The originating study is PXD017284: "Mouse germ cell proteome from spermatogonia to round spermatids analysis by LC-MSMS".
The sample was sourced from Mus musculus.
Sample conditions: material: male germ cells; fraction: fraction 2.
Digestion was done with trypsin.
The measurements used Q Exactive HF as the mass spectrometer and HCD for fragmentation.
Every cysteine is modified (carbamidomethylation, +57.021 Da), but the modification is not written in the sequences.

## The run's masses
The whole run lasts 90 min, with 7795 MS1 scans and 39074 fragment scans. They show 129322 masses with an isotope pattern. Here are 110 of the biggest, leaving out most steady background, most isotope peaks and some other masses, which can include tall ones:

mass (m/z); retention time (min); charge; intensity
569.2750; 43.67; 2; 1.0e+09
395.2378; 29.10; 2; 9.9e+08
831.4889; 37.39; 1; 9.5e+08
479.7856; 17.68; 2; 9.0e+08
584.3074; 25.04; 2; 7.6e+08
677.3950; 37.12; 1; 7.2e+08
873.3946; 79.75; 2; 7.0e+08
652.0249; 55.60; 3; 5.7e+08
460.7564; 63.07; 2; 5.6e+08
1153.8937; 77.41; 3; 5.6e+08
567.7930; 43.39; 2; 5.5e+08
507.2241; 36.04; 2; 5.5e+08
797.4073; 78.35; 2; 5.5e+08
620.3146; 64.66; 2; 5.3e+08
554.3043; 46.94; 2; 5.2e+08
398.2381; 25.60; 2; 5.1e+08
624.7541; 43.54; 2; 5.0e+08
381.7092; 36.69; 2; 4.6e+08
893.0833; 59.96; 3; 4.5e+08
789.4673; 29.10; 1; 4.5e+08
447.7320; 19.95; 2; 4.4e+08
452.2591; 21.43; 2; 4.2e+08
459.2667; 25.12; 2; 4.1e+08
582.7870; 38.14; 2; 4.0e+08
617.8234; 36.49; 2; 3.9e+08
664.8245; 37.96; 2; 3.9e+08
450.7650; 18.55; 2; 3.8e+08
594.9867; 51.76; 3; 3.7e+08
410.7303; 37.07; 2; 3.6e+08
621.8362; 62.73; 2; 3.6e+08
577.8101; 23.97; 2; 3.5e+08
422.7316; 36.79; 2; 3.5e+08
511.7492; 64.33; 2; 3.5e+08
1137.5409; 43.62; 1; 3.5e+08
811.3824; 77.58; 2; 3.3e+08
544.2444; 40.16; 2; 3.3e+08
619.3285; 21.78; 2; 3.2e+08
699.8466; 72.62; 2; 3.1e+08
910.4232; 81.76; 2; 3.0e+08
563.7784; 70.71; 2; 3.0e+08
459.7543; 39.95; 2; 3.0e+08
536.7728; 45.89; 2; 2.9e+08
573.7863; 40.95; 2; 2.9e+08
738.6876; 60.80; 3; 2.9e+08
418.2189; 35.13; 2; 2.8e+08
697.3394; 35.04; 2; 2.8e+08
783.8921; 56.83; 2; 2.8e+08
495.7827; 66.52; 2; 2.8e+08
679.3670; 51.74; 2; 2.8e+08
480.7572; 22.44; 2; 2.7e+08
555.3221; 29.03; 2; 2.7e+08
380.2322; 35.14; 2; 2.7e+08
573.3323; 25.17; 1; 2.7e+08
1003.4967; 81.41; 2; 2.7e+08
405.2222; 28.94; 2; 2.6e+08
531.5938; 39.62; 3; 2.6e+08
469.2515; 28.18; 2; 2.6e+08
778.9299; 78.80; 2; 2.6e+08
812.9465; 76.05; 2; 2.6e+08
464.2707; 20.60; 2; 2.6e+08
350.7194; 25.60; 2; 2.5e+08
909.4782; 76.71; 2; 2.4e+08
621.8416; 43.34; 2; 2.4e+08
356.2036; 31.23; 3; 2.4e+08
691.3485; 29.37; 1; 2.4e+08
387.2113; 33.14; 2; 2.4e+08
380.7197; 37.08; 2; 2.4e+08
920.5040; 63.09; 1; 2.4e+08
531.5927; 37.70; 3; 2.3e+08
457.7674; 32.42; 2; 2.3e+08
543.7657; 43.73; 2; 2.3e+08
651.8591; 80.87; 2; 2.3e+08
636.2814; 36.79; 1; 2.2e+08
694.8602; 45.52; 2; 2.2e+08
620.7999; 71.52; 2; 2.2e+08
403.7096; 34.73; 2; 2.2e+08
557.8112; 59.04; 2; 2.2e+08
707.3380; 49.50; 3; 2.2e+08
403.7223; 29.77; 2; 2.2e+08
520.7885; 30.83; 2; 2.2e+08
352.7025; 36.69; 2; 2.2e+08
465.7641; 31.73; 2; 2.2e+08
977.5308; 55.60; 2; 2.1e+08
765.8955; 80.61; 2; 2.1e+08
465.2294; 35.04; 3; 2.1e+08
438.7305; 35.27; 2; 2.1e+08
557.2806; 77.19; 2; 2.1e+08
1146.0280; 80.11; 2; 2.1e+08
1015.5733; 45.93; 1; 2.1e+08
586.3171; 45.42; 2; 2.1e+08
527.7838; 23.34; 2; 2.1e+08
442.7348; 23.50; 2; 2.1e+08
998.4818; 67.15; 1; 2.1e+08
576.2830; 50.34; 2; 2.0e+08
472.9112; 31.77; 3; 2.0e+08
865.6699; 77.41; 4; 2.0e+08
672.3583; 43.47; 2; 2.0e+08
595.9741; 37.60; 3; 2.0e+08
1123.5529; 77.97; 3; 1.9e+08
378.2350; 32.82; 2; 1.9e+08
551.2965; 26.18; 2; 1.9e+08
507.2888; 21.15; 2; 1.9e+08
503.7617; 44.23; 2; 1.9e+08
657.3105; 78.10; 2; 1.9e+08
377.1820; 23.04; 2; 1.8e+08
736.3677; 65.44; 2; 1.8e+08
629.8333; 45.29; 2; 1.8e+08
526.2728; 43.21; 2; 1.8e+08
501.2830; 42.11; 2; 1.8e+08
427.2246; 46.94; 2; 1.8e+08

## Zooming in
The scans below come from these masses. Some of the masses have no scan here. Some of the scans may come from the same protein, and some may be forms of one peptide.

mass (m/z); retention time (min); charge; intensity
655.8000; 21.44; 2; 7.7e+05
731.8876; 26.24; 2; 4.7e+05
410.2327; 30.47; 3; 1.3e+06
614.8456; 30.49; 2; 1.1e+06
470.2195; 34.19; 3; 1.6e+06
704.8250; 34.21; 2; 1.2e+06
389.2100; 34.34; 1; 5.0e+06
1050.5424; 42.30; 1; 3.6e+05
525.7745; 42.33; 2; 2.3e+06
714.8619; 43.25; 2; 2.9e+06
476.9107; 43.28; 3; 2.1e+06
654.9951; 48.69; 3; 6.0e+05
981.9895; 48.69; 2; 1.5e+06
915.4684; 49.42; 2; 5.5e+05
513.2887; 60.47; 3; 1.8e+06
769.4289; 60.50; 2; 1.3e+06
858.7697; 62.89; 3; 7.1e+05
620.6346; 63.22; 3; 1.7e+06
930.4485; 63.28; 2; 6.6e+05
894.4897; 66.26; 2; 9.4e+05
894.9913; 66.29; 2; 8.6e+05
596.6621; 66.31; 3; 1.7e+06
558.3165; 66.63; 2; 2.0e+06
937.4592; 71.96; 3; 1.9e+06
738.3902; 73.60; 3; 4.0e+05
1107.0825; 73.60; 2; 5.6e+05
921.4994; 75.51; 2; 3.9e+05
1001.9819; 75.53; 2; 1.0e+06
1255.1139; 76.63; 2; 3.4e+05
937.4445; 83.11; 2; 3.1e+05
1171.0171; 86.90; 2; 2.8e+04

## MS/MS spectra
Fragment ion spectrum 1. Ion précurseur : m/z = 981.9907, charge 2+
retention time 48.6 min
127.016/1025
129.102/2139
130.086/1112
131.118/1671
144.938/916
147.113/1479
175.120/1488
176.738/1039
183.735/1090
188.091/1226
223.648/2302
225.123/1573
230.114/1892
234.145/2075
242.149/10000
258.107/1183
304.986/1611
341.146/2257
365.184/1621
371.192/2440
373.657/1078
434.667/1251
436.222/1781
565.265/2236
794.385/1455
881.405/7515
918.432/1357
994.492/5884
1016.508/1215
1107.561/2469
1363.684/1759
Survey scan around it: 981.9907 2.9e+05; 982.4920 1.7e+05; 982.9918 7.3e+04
Peak assignments: y1 at 147.113, y2 at 234.145, y3 at 365.184, y4 at 436.222, y5 at 565.265, y7 at 794.385, y8 at 881.405, y9 at 994.492, y10 at 1107.561, y12 at 1363.684, b2 at 242.149, b3 at 371.192, y1-18 at 129.102, y1-17 at 130.086, b2-17 at 225.123, int(TQ) at 230.114, int(QE) at 258.107
Likeliest peptide: LQETQQQLLSTQEAMSK
Confidence: 99%
From: Centromere-associated protein E (Cenpe, Q6RT24)

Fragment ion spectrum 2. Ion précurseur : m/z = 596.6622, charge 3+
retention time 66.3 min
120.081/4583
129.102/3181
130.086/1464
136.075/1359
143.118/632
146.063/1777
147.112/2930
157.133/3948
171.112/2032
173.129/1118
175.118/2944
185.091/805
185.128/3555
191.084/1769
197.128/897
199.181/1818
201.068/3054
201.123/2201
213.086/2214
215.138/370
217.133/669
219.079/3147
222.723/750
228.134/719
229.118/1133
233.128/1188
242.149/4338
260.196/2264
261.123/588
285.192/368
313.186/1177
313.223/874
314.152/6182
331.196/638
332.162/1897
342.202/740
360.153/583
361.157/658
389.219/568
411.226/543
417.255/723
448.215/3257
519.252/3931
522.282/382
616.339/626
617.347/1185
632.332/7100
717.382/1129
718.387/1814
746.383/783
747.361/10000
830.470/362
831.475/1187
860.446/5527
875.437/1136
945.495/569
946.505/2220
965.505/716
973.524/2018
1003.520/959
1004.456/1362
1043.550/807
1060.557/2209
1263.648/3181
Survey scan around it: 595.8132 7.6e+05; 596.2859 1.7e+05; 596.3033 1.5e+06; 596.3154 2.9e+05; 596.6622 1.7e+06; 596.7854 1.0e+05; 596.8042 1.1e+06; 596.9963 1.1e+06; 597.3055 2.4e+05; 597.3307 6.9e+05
Peak assignments: y1 at 147.112, y2 at 260.196, y5 at 617.347, y6 at 746.383, y7 at 875.437, y8 at 1003.520, y10 at 1263.648, y10(2+) at 632.332, y12(2+) at 717.382, b2 at 185.128, y1-18 at 129.102, y1-17 at 130.086, a2 at 157.133, int(GAV) at 228.134, int(ALG) at 242.149, int(ALGA) at 313.186, int(PYK) at 389.219, immonium Y at 136.075
Likeliest peptide: IALGAVPYKEEIEDLK
Confidence: 99%
From: Centromere-associated protein E (Cenpe, Q6RT24)
Probably mixed in: MSLIDLAGSER [z=2] - y1 at 175.118, b2 at 219.079, b3 at 332.162, y4 at 448.215, y5 at 519.252, y7 at 747.361, y8 at 860.446, y9 at 973.524, y10 at 1060.557

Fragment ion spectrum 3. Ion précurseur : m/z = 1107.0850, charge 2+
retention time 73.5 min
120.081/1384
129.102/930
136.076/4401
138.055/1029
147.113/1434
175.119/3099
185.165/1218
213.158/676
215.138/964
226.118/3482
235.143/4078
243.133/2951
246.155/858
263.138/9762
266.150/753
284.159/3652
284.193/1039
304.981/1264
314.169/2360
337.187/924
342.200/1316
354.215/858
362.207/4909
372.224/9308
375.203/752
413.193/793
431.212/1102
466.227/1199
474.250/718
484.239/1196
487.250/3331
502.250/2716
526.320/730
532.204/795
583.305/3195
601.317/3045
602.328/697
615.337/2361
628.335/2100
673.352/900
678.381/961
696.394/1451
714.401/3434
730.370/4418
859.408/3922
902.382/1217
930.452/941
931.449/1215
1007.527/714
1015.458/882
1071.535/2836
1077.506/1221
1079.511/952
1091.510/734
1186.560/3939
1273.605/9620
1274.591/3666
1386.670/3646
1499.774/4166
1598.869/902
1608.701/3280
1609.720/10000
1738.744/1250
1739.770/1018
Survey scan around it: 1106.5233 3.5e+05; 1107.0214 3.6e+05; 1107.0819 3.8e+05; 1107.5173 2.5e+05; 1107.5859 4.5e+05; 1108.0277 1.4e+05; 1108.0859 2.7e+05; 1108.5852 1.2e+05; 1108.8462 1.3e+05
Peak assignments: y1 at 147.113, y3 at 372.224, y4 at 487.250, y6 at 673.352, y7 at 730.370, y10 at 1071.535, y11 at 1186.560, y12 at 1273.605, y13 at 1386.670, y14 at 1499.774, y15 at 1598.869, b6 at 615.337, b7 at 714.401, y1-18 at 129.102, y3-18 at 354.215, b3-18 at 284.159, b7-18 at 696.394, int(LEA) at 314.169, int(STLE) at 431.212
Likeliest peptide: ISTLEAVLISN(deam)NQVGSVDPQK
Confidence: 95%
From: Leucine-rich repeat-containing protein 40 (Lrrc40, Q9CRC8)

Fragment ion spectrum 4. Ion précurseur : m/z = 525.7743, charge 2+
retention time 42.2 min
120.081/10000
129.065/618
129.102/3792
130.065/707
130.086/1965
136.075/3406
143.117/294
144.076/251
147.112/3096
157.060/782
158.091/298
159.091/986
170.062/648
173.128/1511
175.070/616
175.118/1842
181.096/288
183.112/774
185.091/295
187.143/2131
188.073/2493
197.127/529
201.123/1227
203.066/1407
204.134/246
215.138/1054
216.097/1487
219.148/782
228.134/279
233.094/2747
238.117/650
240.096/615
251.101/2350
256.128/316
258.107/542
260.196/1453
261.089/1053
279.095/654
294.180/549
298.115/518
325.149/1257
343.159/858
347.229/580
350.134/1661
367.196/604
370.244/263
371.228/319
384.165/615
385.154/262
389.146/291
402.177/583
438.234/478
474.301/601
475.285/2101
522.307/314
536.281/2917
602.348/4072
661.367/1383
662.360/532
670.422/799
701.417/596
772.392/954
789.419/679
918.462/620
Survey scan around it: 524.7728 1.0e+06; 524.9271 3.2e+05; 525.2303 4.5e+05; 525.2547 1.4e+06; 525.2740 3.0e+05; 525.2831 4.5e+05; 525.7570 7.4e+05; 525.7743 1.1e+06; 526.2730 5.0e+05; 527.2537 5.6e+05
Peak assignments: y1 at 147.112, y2 at 260.196, y3 at 347.229, y6 at 602.348, y7 at 701.417, b2 at 203.066, b3 at 350.134, y1-18 at 129.102, y1-17 at 130.086, a2 at 175.070, int(PSA-18) at 238.117, int(PSA) at 256.128, int(PSAS) at 343.159, immonium F at 120.081
Likeliest peptide: SDFVPSASIK
Confidence: 99%
From: Vacuolar protein sorting 13D (Vps13d, B1ART2)

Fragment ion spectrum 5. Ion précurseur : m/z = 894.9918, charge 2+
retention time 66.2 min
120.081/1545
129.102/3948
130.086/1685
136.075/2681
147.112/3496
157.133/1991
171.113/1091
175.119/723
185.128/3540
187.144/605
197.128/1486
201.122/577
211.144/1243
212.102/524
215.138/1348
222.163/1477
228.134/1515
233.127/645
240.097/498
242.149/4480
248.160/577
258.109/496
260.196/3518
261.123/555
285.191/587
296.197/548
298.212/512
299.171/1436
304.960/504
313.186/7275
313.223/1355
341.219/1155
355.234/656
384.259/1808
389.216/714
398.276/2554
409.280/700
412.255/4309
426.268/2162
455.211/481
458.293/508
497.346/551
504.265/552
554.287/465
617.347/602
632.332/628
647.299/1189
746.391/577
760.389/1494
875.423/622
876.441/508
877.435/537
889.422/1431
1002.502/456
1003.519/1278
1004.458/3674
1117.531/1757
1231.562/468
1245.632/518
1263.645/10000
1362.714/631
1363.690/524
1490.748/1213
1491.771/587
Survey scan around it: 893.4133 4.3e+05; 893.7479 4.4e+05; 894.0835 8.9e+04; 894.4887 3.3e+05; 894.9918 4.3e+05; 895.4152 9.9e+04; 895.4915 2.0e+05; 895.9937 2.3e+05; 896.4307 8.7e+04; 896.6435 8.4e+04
Peak assignments: y1 at 147.112, y2 at 260.196, y4 at 504.265, y5 at 617.347, y6 at 746.391, y7 at 875.423, y8 at 1003.519, y10 at 1263.645, y10(2+) at 632.332, y11 at 1362.714, y13 at 1490.748, b2 at 185.128, b3 at 298.212, b4 at 355.234, b5 at 426.268, y1-18 at 129.102, y1-17 at 130.086, y10-18 at 1245.632, a2 at 157.133, a5 at 398.276, int(GAV) at 228.134, int(ALG) at 242.149, int(ALGA) at 313.186, int(LGAV) at 341.219, int(PYK) at 389.216, int(PYKEE) at 647.299, int(PYKEEI) at 760.389, immonium Y at 136.075
Likeliest peptide: IALGAVPYKEEIEDLK selected as M+1
Confidence: 99%
From: Centromere-associated protein E (Cenpe, Q6RT24)

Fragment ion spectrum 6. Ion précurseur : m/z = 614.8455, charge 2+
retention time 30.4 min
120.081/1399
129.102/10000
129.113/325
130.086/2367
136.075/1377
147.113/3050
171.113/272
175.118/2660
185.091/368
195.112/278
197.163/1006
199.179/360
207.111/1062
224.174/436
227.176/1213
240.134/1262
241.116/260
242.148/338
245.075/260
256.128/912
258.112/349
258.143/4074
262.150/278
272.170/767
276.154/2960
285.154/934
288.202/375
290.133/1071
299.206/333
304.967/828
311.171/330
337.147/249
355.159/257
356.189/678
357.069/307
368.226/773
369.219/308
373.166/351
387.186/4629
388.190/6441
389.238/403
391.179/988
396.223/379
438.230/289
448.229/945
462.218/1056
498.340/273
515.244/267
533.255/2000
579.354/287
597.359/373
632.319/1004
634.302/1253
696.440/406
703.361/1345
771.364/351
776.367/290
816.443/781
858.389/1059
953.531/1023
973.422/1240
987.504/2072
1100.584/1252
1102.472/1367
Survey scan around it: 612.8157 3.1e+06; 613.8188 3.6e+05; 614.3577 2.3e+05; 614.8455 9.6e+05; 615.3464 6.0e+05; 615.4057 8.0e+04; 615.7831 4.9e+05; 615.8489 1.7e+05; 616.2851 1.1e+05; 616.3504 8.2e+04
Peak assignments: y1 at 147.113, y2 at 276.154, y3 at 391.179, y4 at 462.218, y5 at 533.255, y6 at 632.319, y7 at 703.361, y8 at 816.443, y10 at 987.504, y11 at 1100.584, b3 at 299.206, b7 at 696.440, b10 at 953.531, y1-18 at 129.102, y1-17 at 130.086, y2-18 at 258.143, y3-18 at 373.166, y5-18 at 515.244, b2-18 at 224.174, b4-17 at 396.223, b6-18 at 579.354, int(AVA) at 242.148, int(LGN) at 285.154, int(GNLA) at 356.189
Likeliest peptide: KLGNLAVAADEK
Confidence: 99%
From: Alsin (Als2, Q920R0)
Probably mixed in: KEDSHWWSR [z=2] - y1 at 175.118, y2 at 262.150, y3 at 448.229, y5 at 771.364, y7 at 973.422, y8 at 1102.472

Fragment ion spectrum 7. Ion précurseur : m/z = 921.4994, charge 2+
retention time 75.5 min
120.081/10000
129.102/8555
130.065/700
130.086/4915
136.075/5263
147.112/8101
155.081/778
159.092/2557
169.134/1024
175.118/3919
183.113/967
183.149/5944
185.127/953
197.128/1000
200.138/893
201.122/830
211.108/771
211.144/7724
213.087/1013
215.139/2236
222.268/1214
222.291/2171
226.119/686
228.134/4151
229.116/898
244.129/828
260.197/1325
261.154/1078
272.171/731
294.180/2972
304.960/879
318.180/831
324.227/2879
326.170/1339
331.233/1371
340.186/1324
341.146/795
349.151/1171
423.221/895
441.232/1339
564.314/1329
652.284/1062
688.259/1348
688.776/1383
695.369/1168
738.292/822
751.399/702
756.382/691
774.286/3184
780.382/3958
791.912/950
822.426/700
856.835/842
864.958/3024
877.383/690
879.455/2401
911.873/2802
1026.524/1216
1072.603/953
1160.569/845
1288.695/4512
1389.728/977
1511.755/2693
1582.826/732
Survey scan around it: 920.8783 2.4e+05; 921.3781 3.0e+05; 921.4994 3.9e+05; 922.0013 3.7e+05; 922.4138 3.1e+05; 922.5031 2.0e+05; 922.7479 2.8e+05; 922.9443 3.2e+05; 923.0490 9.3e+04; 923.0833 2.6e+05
Peak assignments: y1 at 147.112, y2 at 260.197, y3 at 331.233, y11 at 1288.695, y12 at 1389.728, y12(2+) at 695.369, y15(2+) at 864.958, b2 at 211.144, b3 at 324.227, b13 at 1511.755, b13(2+) at 756.382, b14 at 1582.826, b14(2+) at 791.912, y1-18 at 129.102, y1-17 at 130.086, a2 at 183.149, int(AL) at 185.127, int(LD-28) at 201.122, int(LD) at 229.116, int(PLE) at 340.186, int(PLET) at 441.232, immonium F at 120.081
Likeliest peptide: LPLETPAFREELDALK
Confidence: 99%
From: Trafficking protein particle complex subunit 6A (Trappc6a, Q78XR0)

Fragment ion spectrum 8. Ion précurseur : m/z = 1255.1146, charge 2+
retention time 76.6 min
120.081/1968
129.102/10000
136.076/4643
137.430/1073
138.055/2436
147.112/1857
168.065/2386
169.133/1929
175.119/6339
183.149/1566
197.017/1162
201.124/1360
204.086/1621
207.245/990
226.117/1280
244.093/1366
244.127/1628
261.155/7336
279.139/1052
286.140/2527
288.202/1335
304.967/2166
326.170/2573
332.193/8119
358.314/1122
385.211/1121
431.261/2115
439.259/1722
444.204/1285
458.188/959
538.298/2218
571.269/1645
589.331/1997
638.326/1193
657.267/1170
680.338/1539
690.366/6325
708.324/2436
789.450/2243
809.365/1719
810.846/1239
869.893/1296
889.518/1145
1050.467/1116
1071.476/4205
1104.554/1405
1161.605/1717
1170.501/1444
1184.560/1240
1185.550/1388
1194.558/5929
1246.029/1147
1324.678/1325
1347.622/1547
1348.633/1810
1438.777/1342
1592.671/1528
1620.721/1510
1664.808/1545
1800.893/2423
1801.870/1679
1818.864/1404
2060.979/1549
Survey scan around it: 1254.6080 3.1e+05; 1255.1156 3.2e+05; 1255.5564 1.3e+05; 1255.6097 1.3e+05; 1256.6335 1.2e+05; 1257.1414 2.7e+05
Peak assignments: y1 at 147.112, y2 at 261.155, y3 at 332.193, y4 at 431.261, y6 at 589.331, y7 at 690.366, y8 at 789.450, y12 at 1161.605, y13 at 1324.678, y17 at 1800.893, b5 at 458.188, b6 at 571.269, b7 at 708.324, b8 at 809.365, b10 at 1071.476, b11 at 1184.560, b12 at 1347.622, b15 at 1620.721, b17 at 1818.864, y1-18 at 129.102, y2-17 at 244.127, a7 at 680.338, int(VT) at 201.124, int(DPI) at 326.170, immonium F at 120.081, immonium Y at 136.076, b12 M+1 at 1348.633
Likeliest peptide: SASDPIHTFDLYGSEVVTGTVANK selected as M+1
Confidence: 99%
From: WD repeat-containing protein 81 (Wdr81, Q5ND34)

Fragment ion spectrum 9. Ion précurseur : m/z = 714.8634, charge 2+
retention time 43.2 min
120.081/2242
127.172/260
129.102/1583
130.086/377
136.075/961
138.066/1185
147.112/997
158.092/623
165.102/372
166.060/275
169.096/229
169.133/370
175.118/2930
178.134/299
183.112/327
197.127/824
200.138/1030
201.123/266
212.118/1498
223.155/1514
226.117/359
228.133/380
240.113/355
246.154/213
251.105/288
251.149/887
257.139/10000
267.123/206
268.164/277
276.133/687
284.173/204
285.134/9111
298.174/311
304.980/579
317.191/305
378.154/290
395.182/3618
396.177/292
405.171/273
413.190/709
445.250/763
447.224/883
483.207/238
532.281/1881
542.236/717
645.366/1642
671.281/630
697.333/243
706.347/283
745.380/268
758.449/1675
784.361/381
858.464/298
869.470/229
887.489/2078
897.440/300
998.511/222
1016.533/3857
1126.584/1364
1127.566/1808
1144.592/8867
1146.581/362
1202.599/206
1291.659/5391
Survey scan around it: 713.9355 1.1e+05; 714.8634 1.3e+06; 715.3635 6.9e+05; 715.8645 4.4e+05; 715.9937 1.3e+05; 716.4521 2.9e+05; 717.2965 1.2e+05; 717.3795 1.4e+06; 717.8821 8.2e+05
Peak assignments: y1 at 175.118, y2 at 246.154, y3 at 317.191, y4 at 445.250, y5 at 532.281, y6 at 645.366, y7 at 758.449, y8 at 887.489, y9 at 1016.533, y10 at 1144.592, y11 at 1291.659, b2 at 285.134, b3 at 413.190, b4 at 542.236, b5 at 671.281, b6 at 784.361, b7 at 897.440, y1-17 at 158.092, y10-18 at 1126.584, y10-17 at 1127.566, b2-18 at 267.123, b3-18 at 395.182, a2 at 257.139, precursor-17(2+) at 706.347, int(LS-18) at 183.112, int(LS) at 201.123, int(FQ) at 276.133, immonium F at 120.081
Likeliest peptide: HFQEELLSQAAR
Confidence: 99%
From: Vacuolar protein sorting 13D (Vps13d, B1ART2)

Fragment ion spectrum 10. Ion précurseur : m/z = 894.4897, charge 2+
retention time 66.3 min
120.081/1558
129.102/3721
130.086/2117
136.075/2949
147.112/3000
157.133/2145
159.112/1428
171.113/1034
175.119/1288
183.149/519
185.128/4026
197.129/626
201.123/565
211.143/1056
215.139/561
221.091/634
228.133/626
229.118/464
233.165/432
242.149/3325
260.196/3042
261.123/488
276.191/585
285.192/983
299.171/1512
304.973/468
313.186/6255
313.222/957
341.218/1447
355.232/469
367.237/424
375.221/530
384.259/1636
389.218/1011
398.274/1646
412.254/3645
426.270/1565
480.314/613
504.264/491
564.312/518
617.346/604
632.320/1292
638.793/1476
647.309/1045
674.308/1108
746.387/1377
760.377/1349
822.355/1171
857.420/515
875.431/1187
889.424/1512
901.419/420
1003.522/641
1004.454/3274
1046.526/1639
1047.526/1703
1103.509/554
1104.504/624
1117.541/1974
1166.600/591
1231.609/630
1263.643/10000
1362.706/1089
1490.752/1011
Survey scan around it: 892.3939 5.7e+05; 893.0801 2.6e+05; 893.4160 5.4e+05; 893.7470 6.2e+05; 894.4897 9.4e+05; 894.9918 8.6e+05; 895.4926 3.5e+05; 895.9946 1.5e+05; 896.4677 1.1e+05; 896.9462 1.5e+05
Same neutral mass as scan 2, in a different charge state and at about the same time. Recurring here: scan 2's y1, y2, y5, y6, y7, y8, y10 and y10(2+).
Peak assignments: y1 at 147.112, y2 at 260.196, y3 at 375.221, y4 at 504.264, y5 at 617.346, y6 at 746.387, y7 at 875.431, y8 at 1003.522, y9 at 1166.600, y10 at 1263.643, y10(2+) at 632.320, y11 at 1362.706, y13 at 1490.752, b2 at 185.128, b4 at 355.232, b5 at 426.270, y1-18 at 129.102, y1-17 at 130.086, y7-18 at 857.420, a2 at 157.133, a5 at 398.274, int(GAV) at 228.133, int(ALG) at 242.149, int(ALGA) at 313.186, int(LGAV) at 341.218, int(PYK) at 389.218, int(PYKEEI) at 760.377, immonium Y at 136.075
Likeliest peptide: IALGAVPYKEEIEDLK
Confidence: 99%
From: Centromere-associated protein E (Cenpe, Q6RT24)

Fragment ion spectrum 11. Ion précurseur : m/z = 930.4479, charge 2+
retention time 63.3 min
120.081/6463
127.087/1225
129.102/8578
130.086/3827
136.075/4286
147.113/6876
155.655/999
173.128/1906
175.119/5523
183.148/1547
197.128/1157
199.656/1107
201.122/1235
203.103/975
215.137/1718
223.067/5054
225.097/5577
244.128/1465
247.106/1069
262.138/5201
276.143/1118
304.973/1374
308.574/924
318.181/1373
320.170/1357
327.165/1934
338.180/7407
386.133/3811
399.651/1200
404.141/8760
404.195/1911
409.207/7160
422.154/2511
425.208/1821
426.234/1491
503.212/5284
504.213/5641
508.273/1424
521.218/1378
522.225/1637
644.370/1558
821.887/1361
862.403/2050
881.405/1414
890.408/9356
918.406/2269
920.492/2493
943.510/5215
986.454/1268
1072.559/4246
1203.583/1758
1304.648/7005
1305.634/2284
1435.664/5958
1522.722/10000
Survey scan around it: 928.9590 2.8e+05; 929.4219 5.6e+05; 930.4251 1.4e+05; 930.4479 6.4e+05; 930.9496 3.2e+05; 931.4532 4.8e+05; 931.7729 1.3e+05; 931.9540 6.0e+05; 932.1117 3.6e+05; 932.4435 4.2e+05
Peak assignments: y1 at 175.119, y5 at 644.370, y8 at 943.510, y9 at 1072.559, y10 at 1203.583, y11 at 1304.648, y12 at 1435.664, y13 at 1522.722, b2 at 201.122, b3 at 338.180, b4 at 425.208, y14-17(2+) at 821.887, b3-18 at 320.170, a2 at 173.128
Likeliest peptide: TVHSMTMEGIEIENLR
Confidence: 99%
From: a variant or close relative of Centromere-associated protein E (Cenpe, Q6RT24)

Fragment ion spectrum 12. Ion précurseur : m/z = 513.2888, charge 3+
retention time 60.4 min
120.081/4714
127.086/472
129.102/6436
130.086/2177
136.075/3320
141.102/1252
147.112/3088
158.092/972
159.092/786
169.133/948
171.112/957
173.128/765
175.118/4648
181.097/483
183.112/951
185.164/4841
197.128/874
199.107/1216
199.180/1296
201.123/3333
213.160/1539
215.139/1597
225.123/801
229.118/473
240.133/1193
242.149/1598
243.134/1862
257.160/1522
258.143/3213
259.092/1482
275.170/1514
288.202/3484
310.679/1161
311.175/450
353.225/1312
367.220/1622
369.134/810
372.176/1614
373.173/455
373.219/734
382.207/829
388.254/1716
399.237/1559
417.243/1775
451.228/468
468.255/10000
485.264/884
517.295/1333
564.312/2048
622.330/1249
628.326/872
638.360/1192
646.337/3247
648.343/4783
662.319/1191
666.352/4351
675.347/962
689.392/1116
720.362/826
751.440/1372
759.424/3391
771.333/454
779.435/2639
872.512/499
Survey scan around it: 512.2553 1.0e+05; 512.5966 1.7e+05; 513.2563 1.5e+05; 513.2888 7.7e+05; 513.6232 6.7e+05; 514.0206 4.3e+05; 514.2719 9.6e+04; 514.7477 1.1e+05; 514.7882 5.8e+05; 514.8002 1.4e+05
Peak assignments: y1 at 147.112, y2 at 275.170, y3 at 388.254, y4 at 517.295, y5 at 646.337, y6 at 759.424, y7 at 872.512, b3 at 353.225, b4 at 468.255, b6 at 666.352, b7 at 779.435, y1-18 at 129.102, y1-17 at 130.086, y2-18 at 257.160, y2-17 at 258.143, y5-18 at 628.326, b4-17 at 451.228, b6-18 at 648.343, a6 at 638.360, a7 at 751.440, int(LEE) at 372.176
Likeliest peptide: RPVDPTLLEELQK
Confidence: 99%
From: WD repeat-containing protein 81 (Wdr81, Q5ND34)

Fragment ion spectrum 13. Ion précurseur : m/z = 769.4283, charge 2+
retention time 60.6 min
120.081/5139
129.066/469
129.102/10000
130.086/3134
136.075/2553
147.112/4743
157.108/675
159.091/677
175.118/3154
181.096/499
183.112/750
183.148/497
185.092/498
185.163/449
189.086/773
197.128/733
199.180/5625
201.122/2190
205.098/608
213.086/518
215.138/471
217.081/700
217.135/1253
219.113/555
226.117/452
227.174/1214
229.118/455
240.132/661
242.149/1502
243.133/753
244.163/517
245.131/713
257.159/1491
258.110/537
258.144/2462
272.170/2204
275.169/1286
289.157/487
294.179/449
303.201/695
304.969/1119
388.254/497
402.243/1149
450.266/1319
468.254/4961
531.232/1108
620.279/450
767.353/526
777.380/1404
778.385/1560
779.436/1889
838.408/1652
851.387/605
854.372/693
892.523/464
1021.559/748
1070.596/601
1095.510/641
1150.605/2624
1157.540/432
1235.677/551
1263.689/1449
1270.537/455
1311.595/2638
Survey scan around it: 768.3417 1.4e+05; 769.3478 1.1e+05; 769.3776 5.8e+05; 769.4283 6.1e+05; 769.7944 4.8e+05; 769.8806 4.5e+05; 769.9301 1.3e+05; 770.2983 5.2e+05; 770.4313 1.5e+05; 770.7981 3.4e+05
The same neutral mass as scan 12, at another charge and at about the same time. Shared peaks include that scan's b4, b7, y1, y2 and y3.
Peak assignments: y1 at 147.112, y2 at 275.169, y3 at 388.254, y9 at 1070.596, b4 at 468.254, b7 at 779.436, b8 at 892.523, b9 at 1021.559, b10 at 1150.605, b11 at 1263.689, y1-18 at 129.102, y1-17 at 130.086, y2-18 at 257.159, y2-17 at 258.144
Likeliest peptide: RPVDPTLLEELQK
Confidence: 99%
From: WD repeat-containing protein 81 (Wdr81, Q5ND34)
Probably mixed in: LISEEQMQEFGVK [z=2] - b2 at 227.174, y3 at 303.201, y4 at 450.266, y7 at 838.408, y9 at 1095.510

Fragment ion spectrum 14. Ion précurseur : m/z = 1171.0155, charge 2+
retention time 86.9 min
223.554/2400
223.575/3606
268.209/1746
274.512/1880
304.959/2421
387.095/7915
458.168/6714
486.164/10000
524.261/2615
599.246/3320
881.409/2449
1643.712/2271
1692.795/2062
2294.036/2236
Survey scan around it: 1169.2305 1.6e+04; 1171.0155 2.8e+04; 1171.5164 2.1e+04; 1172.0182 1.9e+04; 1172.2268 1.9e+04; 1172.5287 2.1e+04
Peak assignments: y3 at 524.261, y6 at 881.409, y12 at 1643.712, b3 at 387.095, b4 at 486.164, b5 at 599.246, a4 at 458.168
Likeliest peptide: (pyro)-QCDVLVEEFEEVIEDWYR
Confidence: 90%
From: Protein canopy homolog 3 (Cnpy3, Q9DAU1)

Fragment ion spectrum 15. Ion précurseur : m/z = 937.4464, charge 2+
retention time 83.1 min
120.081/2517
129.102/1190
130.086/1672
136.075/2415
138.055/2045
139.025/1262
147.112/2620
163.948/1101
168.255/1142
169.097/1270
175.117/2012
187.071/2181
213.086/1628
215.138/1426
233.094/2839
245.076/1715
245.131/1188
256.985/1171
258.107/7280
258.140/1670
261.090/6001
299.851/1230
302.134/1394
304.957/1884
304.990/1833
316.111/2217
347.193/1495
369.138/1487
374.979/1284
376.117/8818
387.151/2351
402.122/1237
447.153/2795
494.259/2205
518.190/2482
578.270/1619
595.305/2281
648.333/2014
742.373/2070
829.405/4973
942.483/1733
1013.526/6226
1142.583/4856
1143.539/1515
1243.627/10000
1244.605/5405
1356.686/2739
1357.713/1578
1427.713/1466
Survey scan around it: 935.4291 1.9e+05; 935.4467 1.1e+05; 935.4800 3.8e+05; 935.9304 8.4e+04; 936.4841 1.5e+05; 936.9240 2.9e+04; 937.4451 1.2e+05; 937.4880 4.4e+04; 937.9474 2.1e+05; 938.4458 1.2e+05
Peak assignments: y1 at 147.112, y3 at 347.193, y4 at 494.259, y5 at 595.305, y6 at 742.373, y7 at 829.405, y8 at 942.483, y9 at 1013.526, y11 at 1243.627, y12 at 1356.686, b2 at 261.090, b3 at 376.117, b4 at 447.153, b5 at 518.190, y1-18 at 129.102, y1-17 at 130.086, y2-18 at 258.140, a2 at 233.094, int(DA) at 187.071, int(LT) at 215.138, int(ED) at 245.076, int(DAA) at 258.107, int(TEA) at 302.134, int(EDA) at 316.111, int(EDAA) at 387.151, immonium F at 120.081
Likeliest peptide: MEDAALTEALSFTFAEK
Confidence: 99%
From: Vacuolar protein sorting 13D (Vps13d, B1ART2)

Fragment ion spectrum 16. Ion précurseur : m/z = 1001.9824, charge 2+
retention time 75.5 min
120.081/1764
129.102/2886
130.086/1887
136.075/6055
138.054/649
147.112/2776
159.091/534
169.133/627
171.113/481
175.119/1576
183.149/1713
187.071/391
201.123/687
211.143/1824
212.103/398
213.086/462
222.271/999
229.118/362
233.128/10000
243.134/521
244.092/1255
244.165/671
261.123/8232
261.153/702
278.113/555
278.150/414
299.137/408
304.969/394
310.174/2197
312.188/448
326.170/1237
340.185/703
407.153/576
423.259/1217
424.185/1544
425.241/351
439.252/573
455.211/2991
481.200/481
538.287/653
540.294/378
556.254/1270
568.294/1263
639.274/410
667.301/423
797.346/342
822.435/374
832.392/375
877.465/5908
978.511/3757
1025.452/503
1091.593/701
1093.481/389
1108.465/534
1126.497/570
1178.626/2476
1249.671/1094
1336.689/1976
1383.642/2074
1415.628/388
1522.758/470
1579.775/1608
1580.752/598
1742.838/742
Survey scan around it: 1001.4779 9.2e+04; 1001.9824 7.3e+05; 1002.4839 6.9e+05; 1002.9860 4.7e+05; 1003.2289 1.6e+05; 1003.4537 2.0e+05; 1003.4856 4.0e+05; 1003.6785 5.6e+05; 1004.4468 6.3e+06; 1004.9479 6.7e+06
Peak assignments: y1 at 147.112, y2 at 310.174, y3 at 423.259, y4 at 538.287, y7 at 877.465, y8 at 978.511, y9 at 1091.593, y10 at 1178.626, y11 at 1249.671, y12 at 1336.689, y14 at 1522.758, y15 at 1579.775, y16 at 1742.838, b2 at 261.123, b3 at 424.185, b10 at 1025.452, b11 at 1126.497, y1-18 at 129.102, y1-17 at 130.086, a2 at 233.128, int(PL-28) at 183.149, int(GE) at 187.071, int(SI) at 201.123, int(PL) at 211.143, int(DL) at 229.118, int(LE) at 243.134, int(GGE) at 244.092, int(YGG) at 278.113, int(ITP) at 312.188, int(PLE) at 340.185, int(YGGE) at 407.153, int(PLED) at 455.211, int(PLEDL) at 568.294, immonium Y at 136.075
Likeliest peptide: PYYGGESASITPLEDLYK
Confidence: 99%
From: Rab GDP dissociation inhibitor beta (Gdi2, Q61598)

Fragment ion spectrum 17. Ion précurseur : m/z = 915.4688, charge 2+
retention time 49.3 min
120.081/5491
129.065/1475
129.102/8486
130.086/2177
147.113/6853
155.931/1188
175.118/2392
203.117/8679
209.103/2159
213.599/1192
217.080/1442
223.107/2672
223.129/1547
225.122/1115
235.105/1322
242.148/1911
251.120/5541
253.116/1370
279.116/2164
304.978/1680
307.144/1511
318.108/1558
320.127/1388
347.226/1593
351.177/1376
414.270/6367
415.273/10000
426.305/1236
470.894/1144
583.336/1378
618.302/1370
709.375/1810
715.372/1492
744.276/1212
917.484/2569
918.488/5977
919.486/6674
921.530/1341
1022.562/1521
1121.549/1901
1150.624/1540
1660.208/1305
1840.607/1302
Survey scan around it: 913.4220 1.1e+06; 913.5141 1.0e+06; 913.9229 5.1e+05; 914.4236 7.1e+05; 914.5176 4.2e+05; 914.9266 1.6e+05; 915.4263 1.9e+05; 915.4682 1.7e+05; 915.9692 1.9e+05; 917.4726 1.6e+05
Peak assignments: y1 at 147.113, y3 at 347.226, y6 at 709.375, y8 at 921.530, y10 at 1150.624, b2 at 242.148, b10 at 1121.549, y1-18 at 129.102, y1-17 at 130.086, b2-17 at 225.122, immonium F at 120.081
Likeliest peptide: LQDEGHQTLVFSQSIK
Confidence: 90%
From: DNA excision repair protein ERCC-6-like (Ercc6l, Q8BHK9)

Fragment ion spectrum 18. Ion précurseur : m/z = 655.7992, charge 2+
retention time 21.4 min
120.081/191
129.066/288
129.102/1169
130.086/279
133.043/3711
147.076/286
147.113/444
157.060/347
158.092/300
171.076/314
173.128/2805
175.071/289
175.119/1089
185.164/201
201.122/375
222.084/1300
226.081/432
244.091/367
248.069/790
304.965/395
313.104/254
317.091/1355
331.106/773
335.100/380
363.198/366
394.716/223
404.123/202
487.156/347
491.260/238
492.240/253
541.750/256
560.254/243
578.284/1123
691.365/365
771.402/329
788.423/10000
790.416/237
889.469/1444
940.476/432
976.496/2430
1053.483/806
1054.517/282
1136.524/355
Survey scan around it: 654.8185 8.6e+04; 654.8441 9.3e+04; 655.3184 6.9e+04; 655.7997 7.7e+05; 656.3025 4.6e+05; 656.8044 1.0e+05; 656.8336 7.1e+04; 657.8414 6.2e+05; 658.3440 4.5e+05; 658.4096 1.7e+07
Peak assignments: y1 at 175.119, y3 at 363.198, y4 at 491.260, y5 at 578.284, y6 at 691.365, y7 at 788.423, y7(2+) at 394.716, y8 at 889.469, y9 at 976.496, y10 at 1136.524, b2 at 175.071, b3 at 335.100, y1-17 at 158.092, y7-17 at 771.402, y10-17(2+) at 560.254, b2-18 at 157.060, b3-18 at 317.091, b4-18 at 404.123, a2 at 147.076, int(LS-28) at 173.128, int(LS) at 201.122, int(SC) at 248.069, immonium C(cam) at 133.043
Likeliest peptide: SSCSTPLSQTSR
Confidence: 99%
From: Eukaryotic translation initiation factor 4E transporter (Eif4enif1, Q9EST3)

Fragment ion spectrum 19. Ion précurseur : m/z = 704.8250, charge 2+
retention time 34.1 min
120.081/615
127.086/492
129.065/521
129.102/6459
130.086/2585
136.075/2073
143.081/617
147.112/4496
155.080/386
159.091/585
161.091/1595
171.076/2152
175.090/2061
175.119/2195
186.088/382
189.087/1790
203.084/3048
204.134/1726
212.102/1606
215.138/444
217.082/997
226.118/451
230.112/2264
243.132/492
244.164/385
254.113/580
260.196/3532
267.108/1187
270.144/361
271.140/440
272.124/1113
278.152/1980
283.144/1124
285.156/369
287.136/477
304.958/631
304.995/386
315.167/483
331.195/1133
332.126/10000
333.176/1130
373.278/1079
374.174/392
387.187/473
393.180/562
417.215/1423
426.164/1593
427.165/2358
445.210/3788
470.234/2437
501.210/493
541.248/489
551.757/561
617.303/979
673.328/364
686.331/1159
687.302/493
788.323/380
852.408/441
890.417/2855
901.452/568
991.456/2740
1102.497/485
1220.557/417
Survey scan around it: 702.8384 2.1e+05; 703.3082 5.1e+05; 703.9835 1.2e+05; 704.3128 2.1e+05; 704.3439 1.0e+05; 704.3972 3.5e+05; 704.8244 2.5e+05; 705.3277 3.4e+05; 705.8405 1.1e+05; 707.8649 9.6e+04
Peak assignments: y1 at 147.112, y2 at 204.134, y3 at 333.176, y4 at 470.234, y5 at 617.303, y7 at 890.417, y8 at 991.456, y10 at 1220.557, b2 at 189.087, y1-18 at 129.102, y1-17 at 130.086, y3-18 at 315.167, y9-17 at 1102.497, b2-18 at 171.076, b3-18 at 272.124, b6-18 at 687.302, a2 at 161.091, int(SFHE) at 501.210, immonium F at 120.081, immonium W at 159.091
Likeliest peptide: STTQTWSFHEGK
Confidence: 99%
From: Vacuolar protein sorting 13D (Vps13d, B1ART2)

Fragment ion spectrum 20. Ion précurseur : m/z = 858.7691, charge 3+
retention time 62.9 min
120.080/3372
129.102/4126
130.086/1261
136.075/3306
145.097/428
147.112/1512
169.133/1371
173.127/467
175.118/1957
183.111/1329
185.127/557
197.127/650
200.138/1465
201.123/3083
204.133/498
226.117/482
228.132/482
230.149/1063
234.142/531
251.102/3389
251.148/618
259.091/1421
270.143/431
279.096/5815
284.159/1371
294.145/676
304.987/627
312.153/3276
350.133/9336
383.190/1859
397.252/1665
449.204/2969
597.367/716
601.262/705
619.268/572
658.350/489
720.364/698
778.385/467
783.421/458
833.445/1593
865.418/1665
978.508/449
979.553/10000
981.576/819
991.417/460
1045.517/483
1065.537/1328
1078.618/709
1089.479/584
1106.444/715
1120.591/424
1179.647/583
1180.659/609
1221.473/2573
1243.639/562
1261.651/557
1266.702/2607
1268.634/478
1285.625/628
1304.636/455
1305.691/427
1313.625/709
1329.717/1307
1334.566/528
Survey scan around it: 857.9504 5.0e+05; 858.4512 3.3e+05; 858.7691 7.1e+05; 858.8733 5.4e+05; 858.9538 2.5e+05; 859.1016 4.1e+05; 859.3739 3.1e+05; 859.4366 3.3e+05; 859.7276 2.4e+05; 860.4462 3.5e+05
Peak assignments: y1 at 147.112, y2 at 234.142, y7 at 778.385, y8 at 865.418, y9 at 978.508, y10 at 1065.537, y12 at 1261.651, b12 at 1313.625, y1-18 at 129.102, y1-17 at 130.086, y12-18 at 1243.639, a2 at 201.123, immonium F at 120.080
Likeliest peptide: EVEELQGRPGAFPVSISSETNLSK
Confidence: 90%
From: E3 ubiquitin-protein ligase (Ubr3, B3DFI9)
Probably mixed in: DYAVSTVPVADSLHLK [z=2] - b2 at 279.096, b3 at 350.133, y3 at 397.252, y5 at 597.367, y9 at 979.553, y10 at 1078.618

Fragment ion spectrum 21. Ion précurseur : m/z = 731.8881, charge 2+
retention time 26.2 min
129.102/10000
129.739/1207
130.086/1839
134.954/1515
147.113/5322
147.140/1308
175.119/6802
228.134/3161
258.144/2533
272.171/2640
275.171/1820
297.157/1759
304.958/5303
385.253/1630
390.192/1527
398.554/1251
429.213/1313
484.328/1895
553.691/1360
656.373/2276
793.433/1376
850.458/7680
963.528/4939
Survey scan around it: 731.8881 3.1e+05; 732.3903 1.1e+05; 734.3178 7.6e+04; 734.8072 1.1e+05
Peak assignments: y1 at 175.119, y2 at 272.171, y3 at 385.253, y4 at 484.328, y6 at 656.373, y7 at 793.433, y8 at 850.458, y9 at 963.528, b3-18 at 297.157, int(KE) at 258.144
Likeliest peptide: GKEGQLGHGDVLPR
Confidence: 98%
From: Alsin (Als2, Q920R0)

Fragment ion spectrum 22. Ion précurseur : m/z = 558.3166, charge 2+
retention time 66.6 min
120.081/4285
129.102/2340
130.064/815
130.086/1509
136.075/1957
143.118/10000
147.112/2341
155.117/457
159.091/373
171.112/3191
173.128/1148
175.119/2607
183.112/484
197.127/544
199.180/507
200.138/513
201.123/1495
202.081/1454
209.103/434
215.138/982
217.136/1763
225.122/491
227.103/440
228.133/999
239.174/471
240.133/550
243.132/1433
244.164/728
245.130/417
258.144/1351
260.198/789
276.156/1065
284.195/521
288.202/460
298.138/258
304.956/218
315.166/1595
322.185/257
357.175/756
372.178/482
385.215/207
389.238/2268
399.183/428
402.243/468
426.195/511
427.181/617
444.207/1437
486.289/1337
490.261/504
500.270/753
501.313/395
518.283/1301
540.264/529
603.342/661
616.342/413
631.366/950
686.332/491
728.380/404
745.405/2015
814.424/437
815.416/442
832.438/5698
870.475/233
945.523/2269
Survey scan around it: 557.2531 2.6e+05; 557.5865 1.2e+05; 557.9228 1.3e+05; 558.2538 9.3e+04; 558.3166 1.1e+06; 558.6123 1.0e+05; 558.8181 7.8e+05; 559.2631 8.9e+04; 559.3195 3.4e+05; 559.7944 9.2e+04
Peak assignments: y1 at 147.112, y2 at 276.156, y3 at 389.238, y4 at 518.283, y5 at 631.366, y6 at 745.405, y7 at 832.438, y8 at 945.523, b2 at 171.112, b3 at 284.195, y1-18 at 129.102, y1-17 at 130.086, y2-18 at 258.144, y4-18 at 500.270, y6-17 at 728.380, y7-18 at 814.424, y7-17 at 815.416, a2 at 143.118, int(LS-28) at 173.128, int(LS-18) at 183.112, int(NL-28) at 200.138, int(LS) at 201.123, int(SN) at 202.081, int(LE-28) at 215.138, int(LE-18) at 225.122, int(NL) at 228.133, int(LE) at 243.132, int(LSN) at 315.166, int(NLE) at 357.175, int(ELE) at 372.178, int(SNLE) at 444.207
Likeliest peptide: GLLSNLELEK
Confidence: 99%
From: Centromere-associated protein E (Cenpe, Q6RT24)

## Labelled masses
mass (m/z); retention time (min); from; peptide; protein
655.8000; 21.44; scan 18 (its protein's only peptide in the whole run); SSCSTPLSQTSR; Eif4enif1 (rests on one peptide)
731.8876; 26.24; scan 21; GKEGQLGHGDVLPR; Als2
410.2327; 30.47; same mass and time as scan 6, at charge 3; KLGNLAVAADEK; Als2
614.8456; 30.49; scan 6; KLGNLAVAADEK; Als2
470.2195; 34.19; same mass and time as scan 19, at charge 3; STTQTWSFHEGK; Vps13d
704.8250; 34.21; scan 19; STTQTWSFHEGK; Vps13d
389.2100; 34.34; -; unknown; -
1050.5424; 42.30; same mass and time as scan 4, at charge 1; SDFVPSASIK; Vps13d
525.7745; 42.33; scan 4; SDFVPSASIK; Vps13d
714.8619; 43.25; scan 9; HFQEELLSQAAR; Vps13d
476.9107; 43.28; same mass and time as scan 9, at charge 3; HFQEELLSQAAR; Vps13d
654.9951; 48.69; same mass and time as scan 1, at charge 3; LQETQQQLLSTQEAMSK; Cenpe
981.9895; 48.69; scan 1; LQETQQQLLSTQEAMSK; Cenpe
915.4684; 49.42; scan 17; LQDEGHQTLVFSQSIK; Ercc6l
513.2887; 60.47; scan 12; RPVDPTLLEELQK; Wdr81
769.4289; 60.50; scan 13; RPVDPTLLEELQK; Wdr81
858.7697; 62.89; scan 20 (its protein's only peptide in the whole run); EVEELQGRPGAFPVSISSETNLSK; Ubr3 (rests on one peptide)
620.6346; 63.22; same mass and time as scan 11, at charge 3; TVHSMTMEGIEIENLR; a variant or close relative of Cenpe
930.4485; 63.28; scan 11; TVHSMTMEGIEIENLR; a variant or close relative of Cenpe
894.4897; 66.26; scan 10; IALGAVPYKEEIEDLK; Cenpe
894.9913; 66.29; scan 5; IALGAVPYKEEIEDLK selected as M+1; Cenpe
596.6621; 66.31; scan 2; IALGAVPYKEEIEDLK; Cenpe
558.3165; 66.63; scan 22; GLLSNLELEK; Cenpe
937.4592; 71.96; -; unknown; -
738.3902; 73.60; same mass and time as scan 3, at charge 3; ISTLEAVLISN(deam)NQVGSVDPQK; Lrrc40
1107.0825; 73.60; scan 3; ISTLEAVLISN(deam)NQVGSVDPQK; Lrrc40
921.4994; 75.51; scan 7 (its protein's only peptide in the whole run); LPLETPAFREELDALK; Trappc6a (rests on one peptide)
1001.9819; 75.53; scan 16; PYYGGESASITPLEDLYK; Gdi2
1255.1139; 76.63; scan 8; SASDPIHTFDLYGSEVVTGTVANK selected as M+1; Wdr81
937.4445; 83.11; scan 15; MEDAALTEALSFTFAEK; Vps13d
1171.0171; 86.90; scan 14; (pyro)-QCDVLVEEFEEVIEDWYR; Cnpy3

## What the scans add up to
- Scans 1, 2, 5, 10, 11 and 22: 4 peptides of Centromere-associated protein E (Cenpe, Q6RT24) or of its close relatives.
- Scans 4, 9, 15 and 19: 4 peptides of Vacuolar protein sorting 13D (Vps13d, B1ART2). These scans cover residues 1262-1278, 2121-2130, 3709-3720 and 4054-4065 of its 4390 residues.
- Scans 6 and 21: 2 peptides of Alsin (Als2, Q920R0). These scans cover residues 528-541 and 1275-1286 of its 1651 residues.
- Scans 8, 12 and 13: 2 peptides of WD repeat-containing protein 81 (Wdr81, Q5ND34). These scans cover residues 1459-1471 and 1860-1883 of its 1934 residues.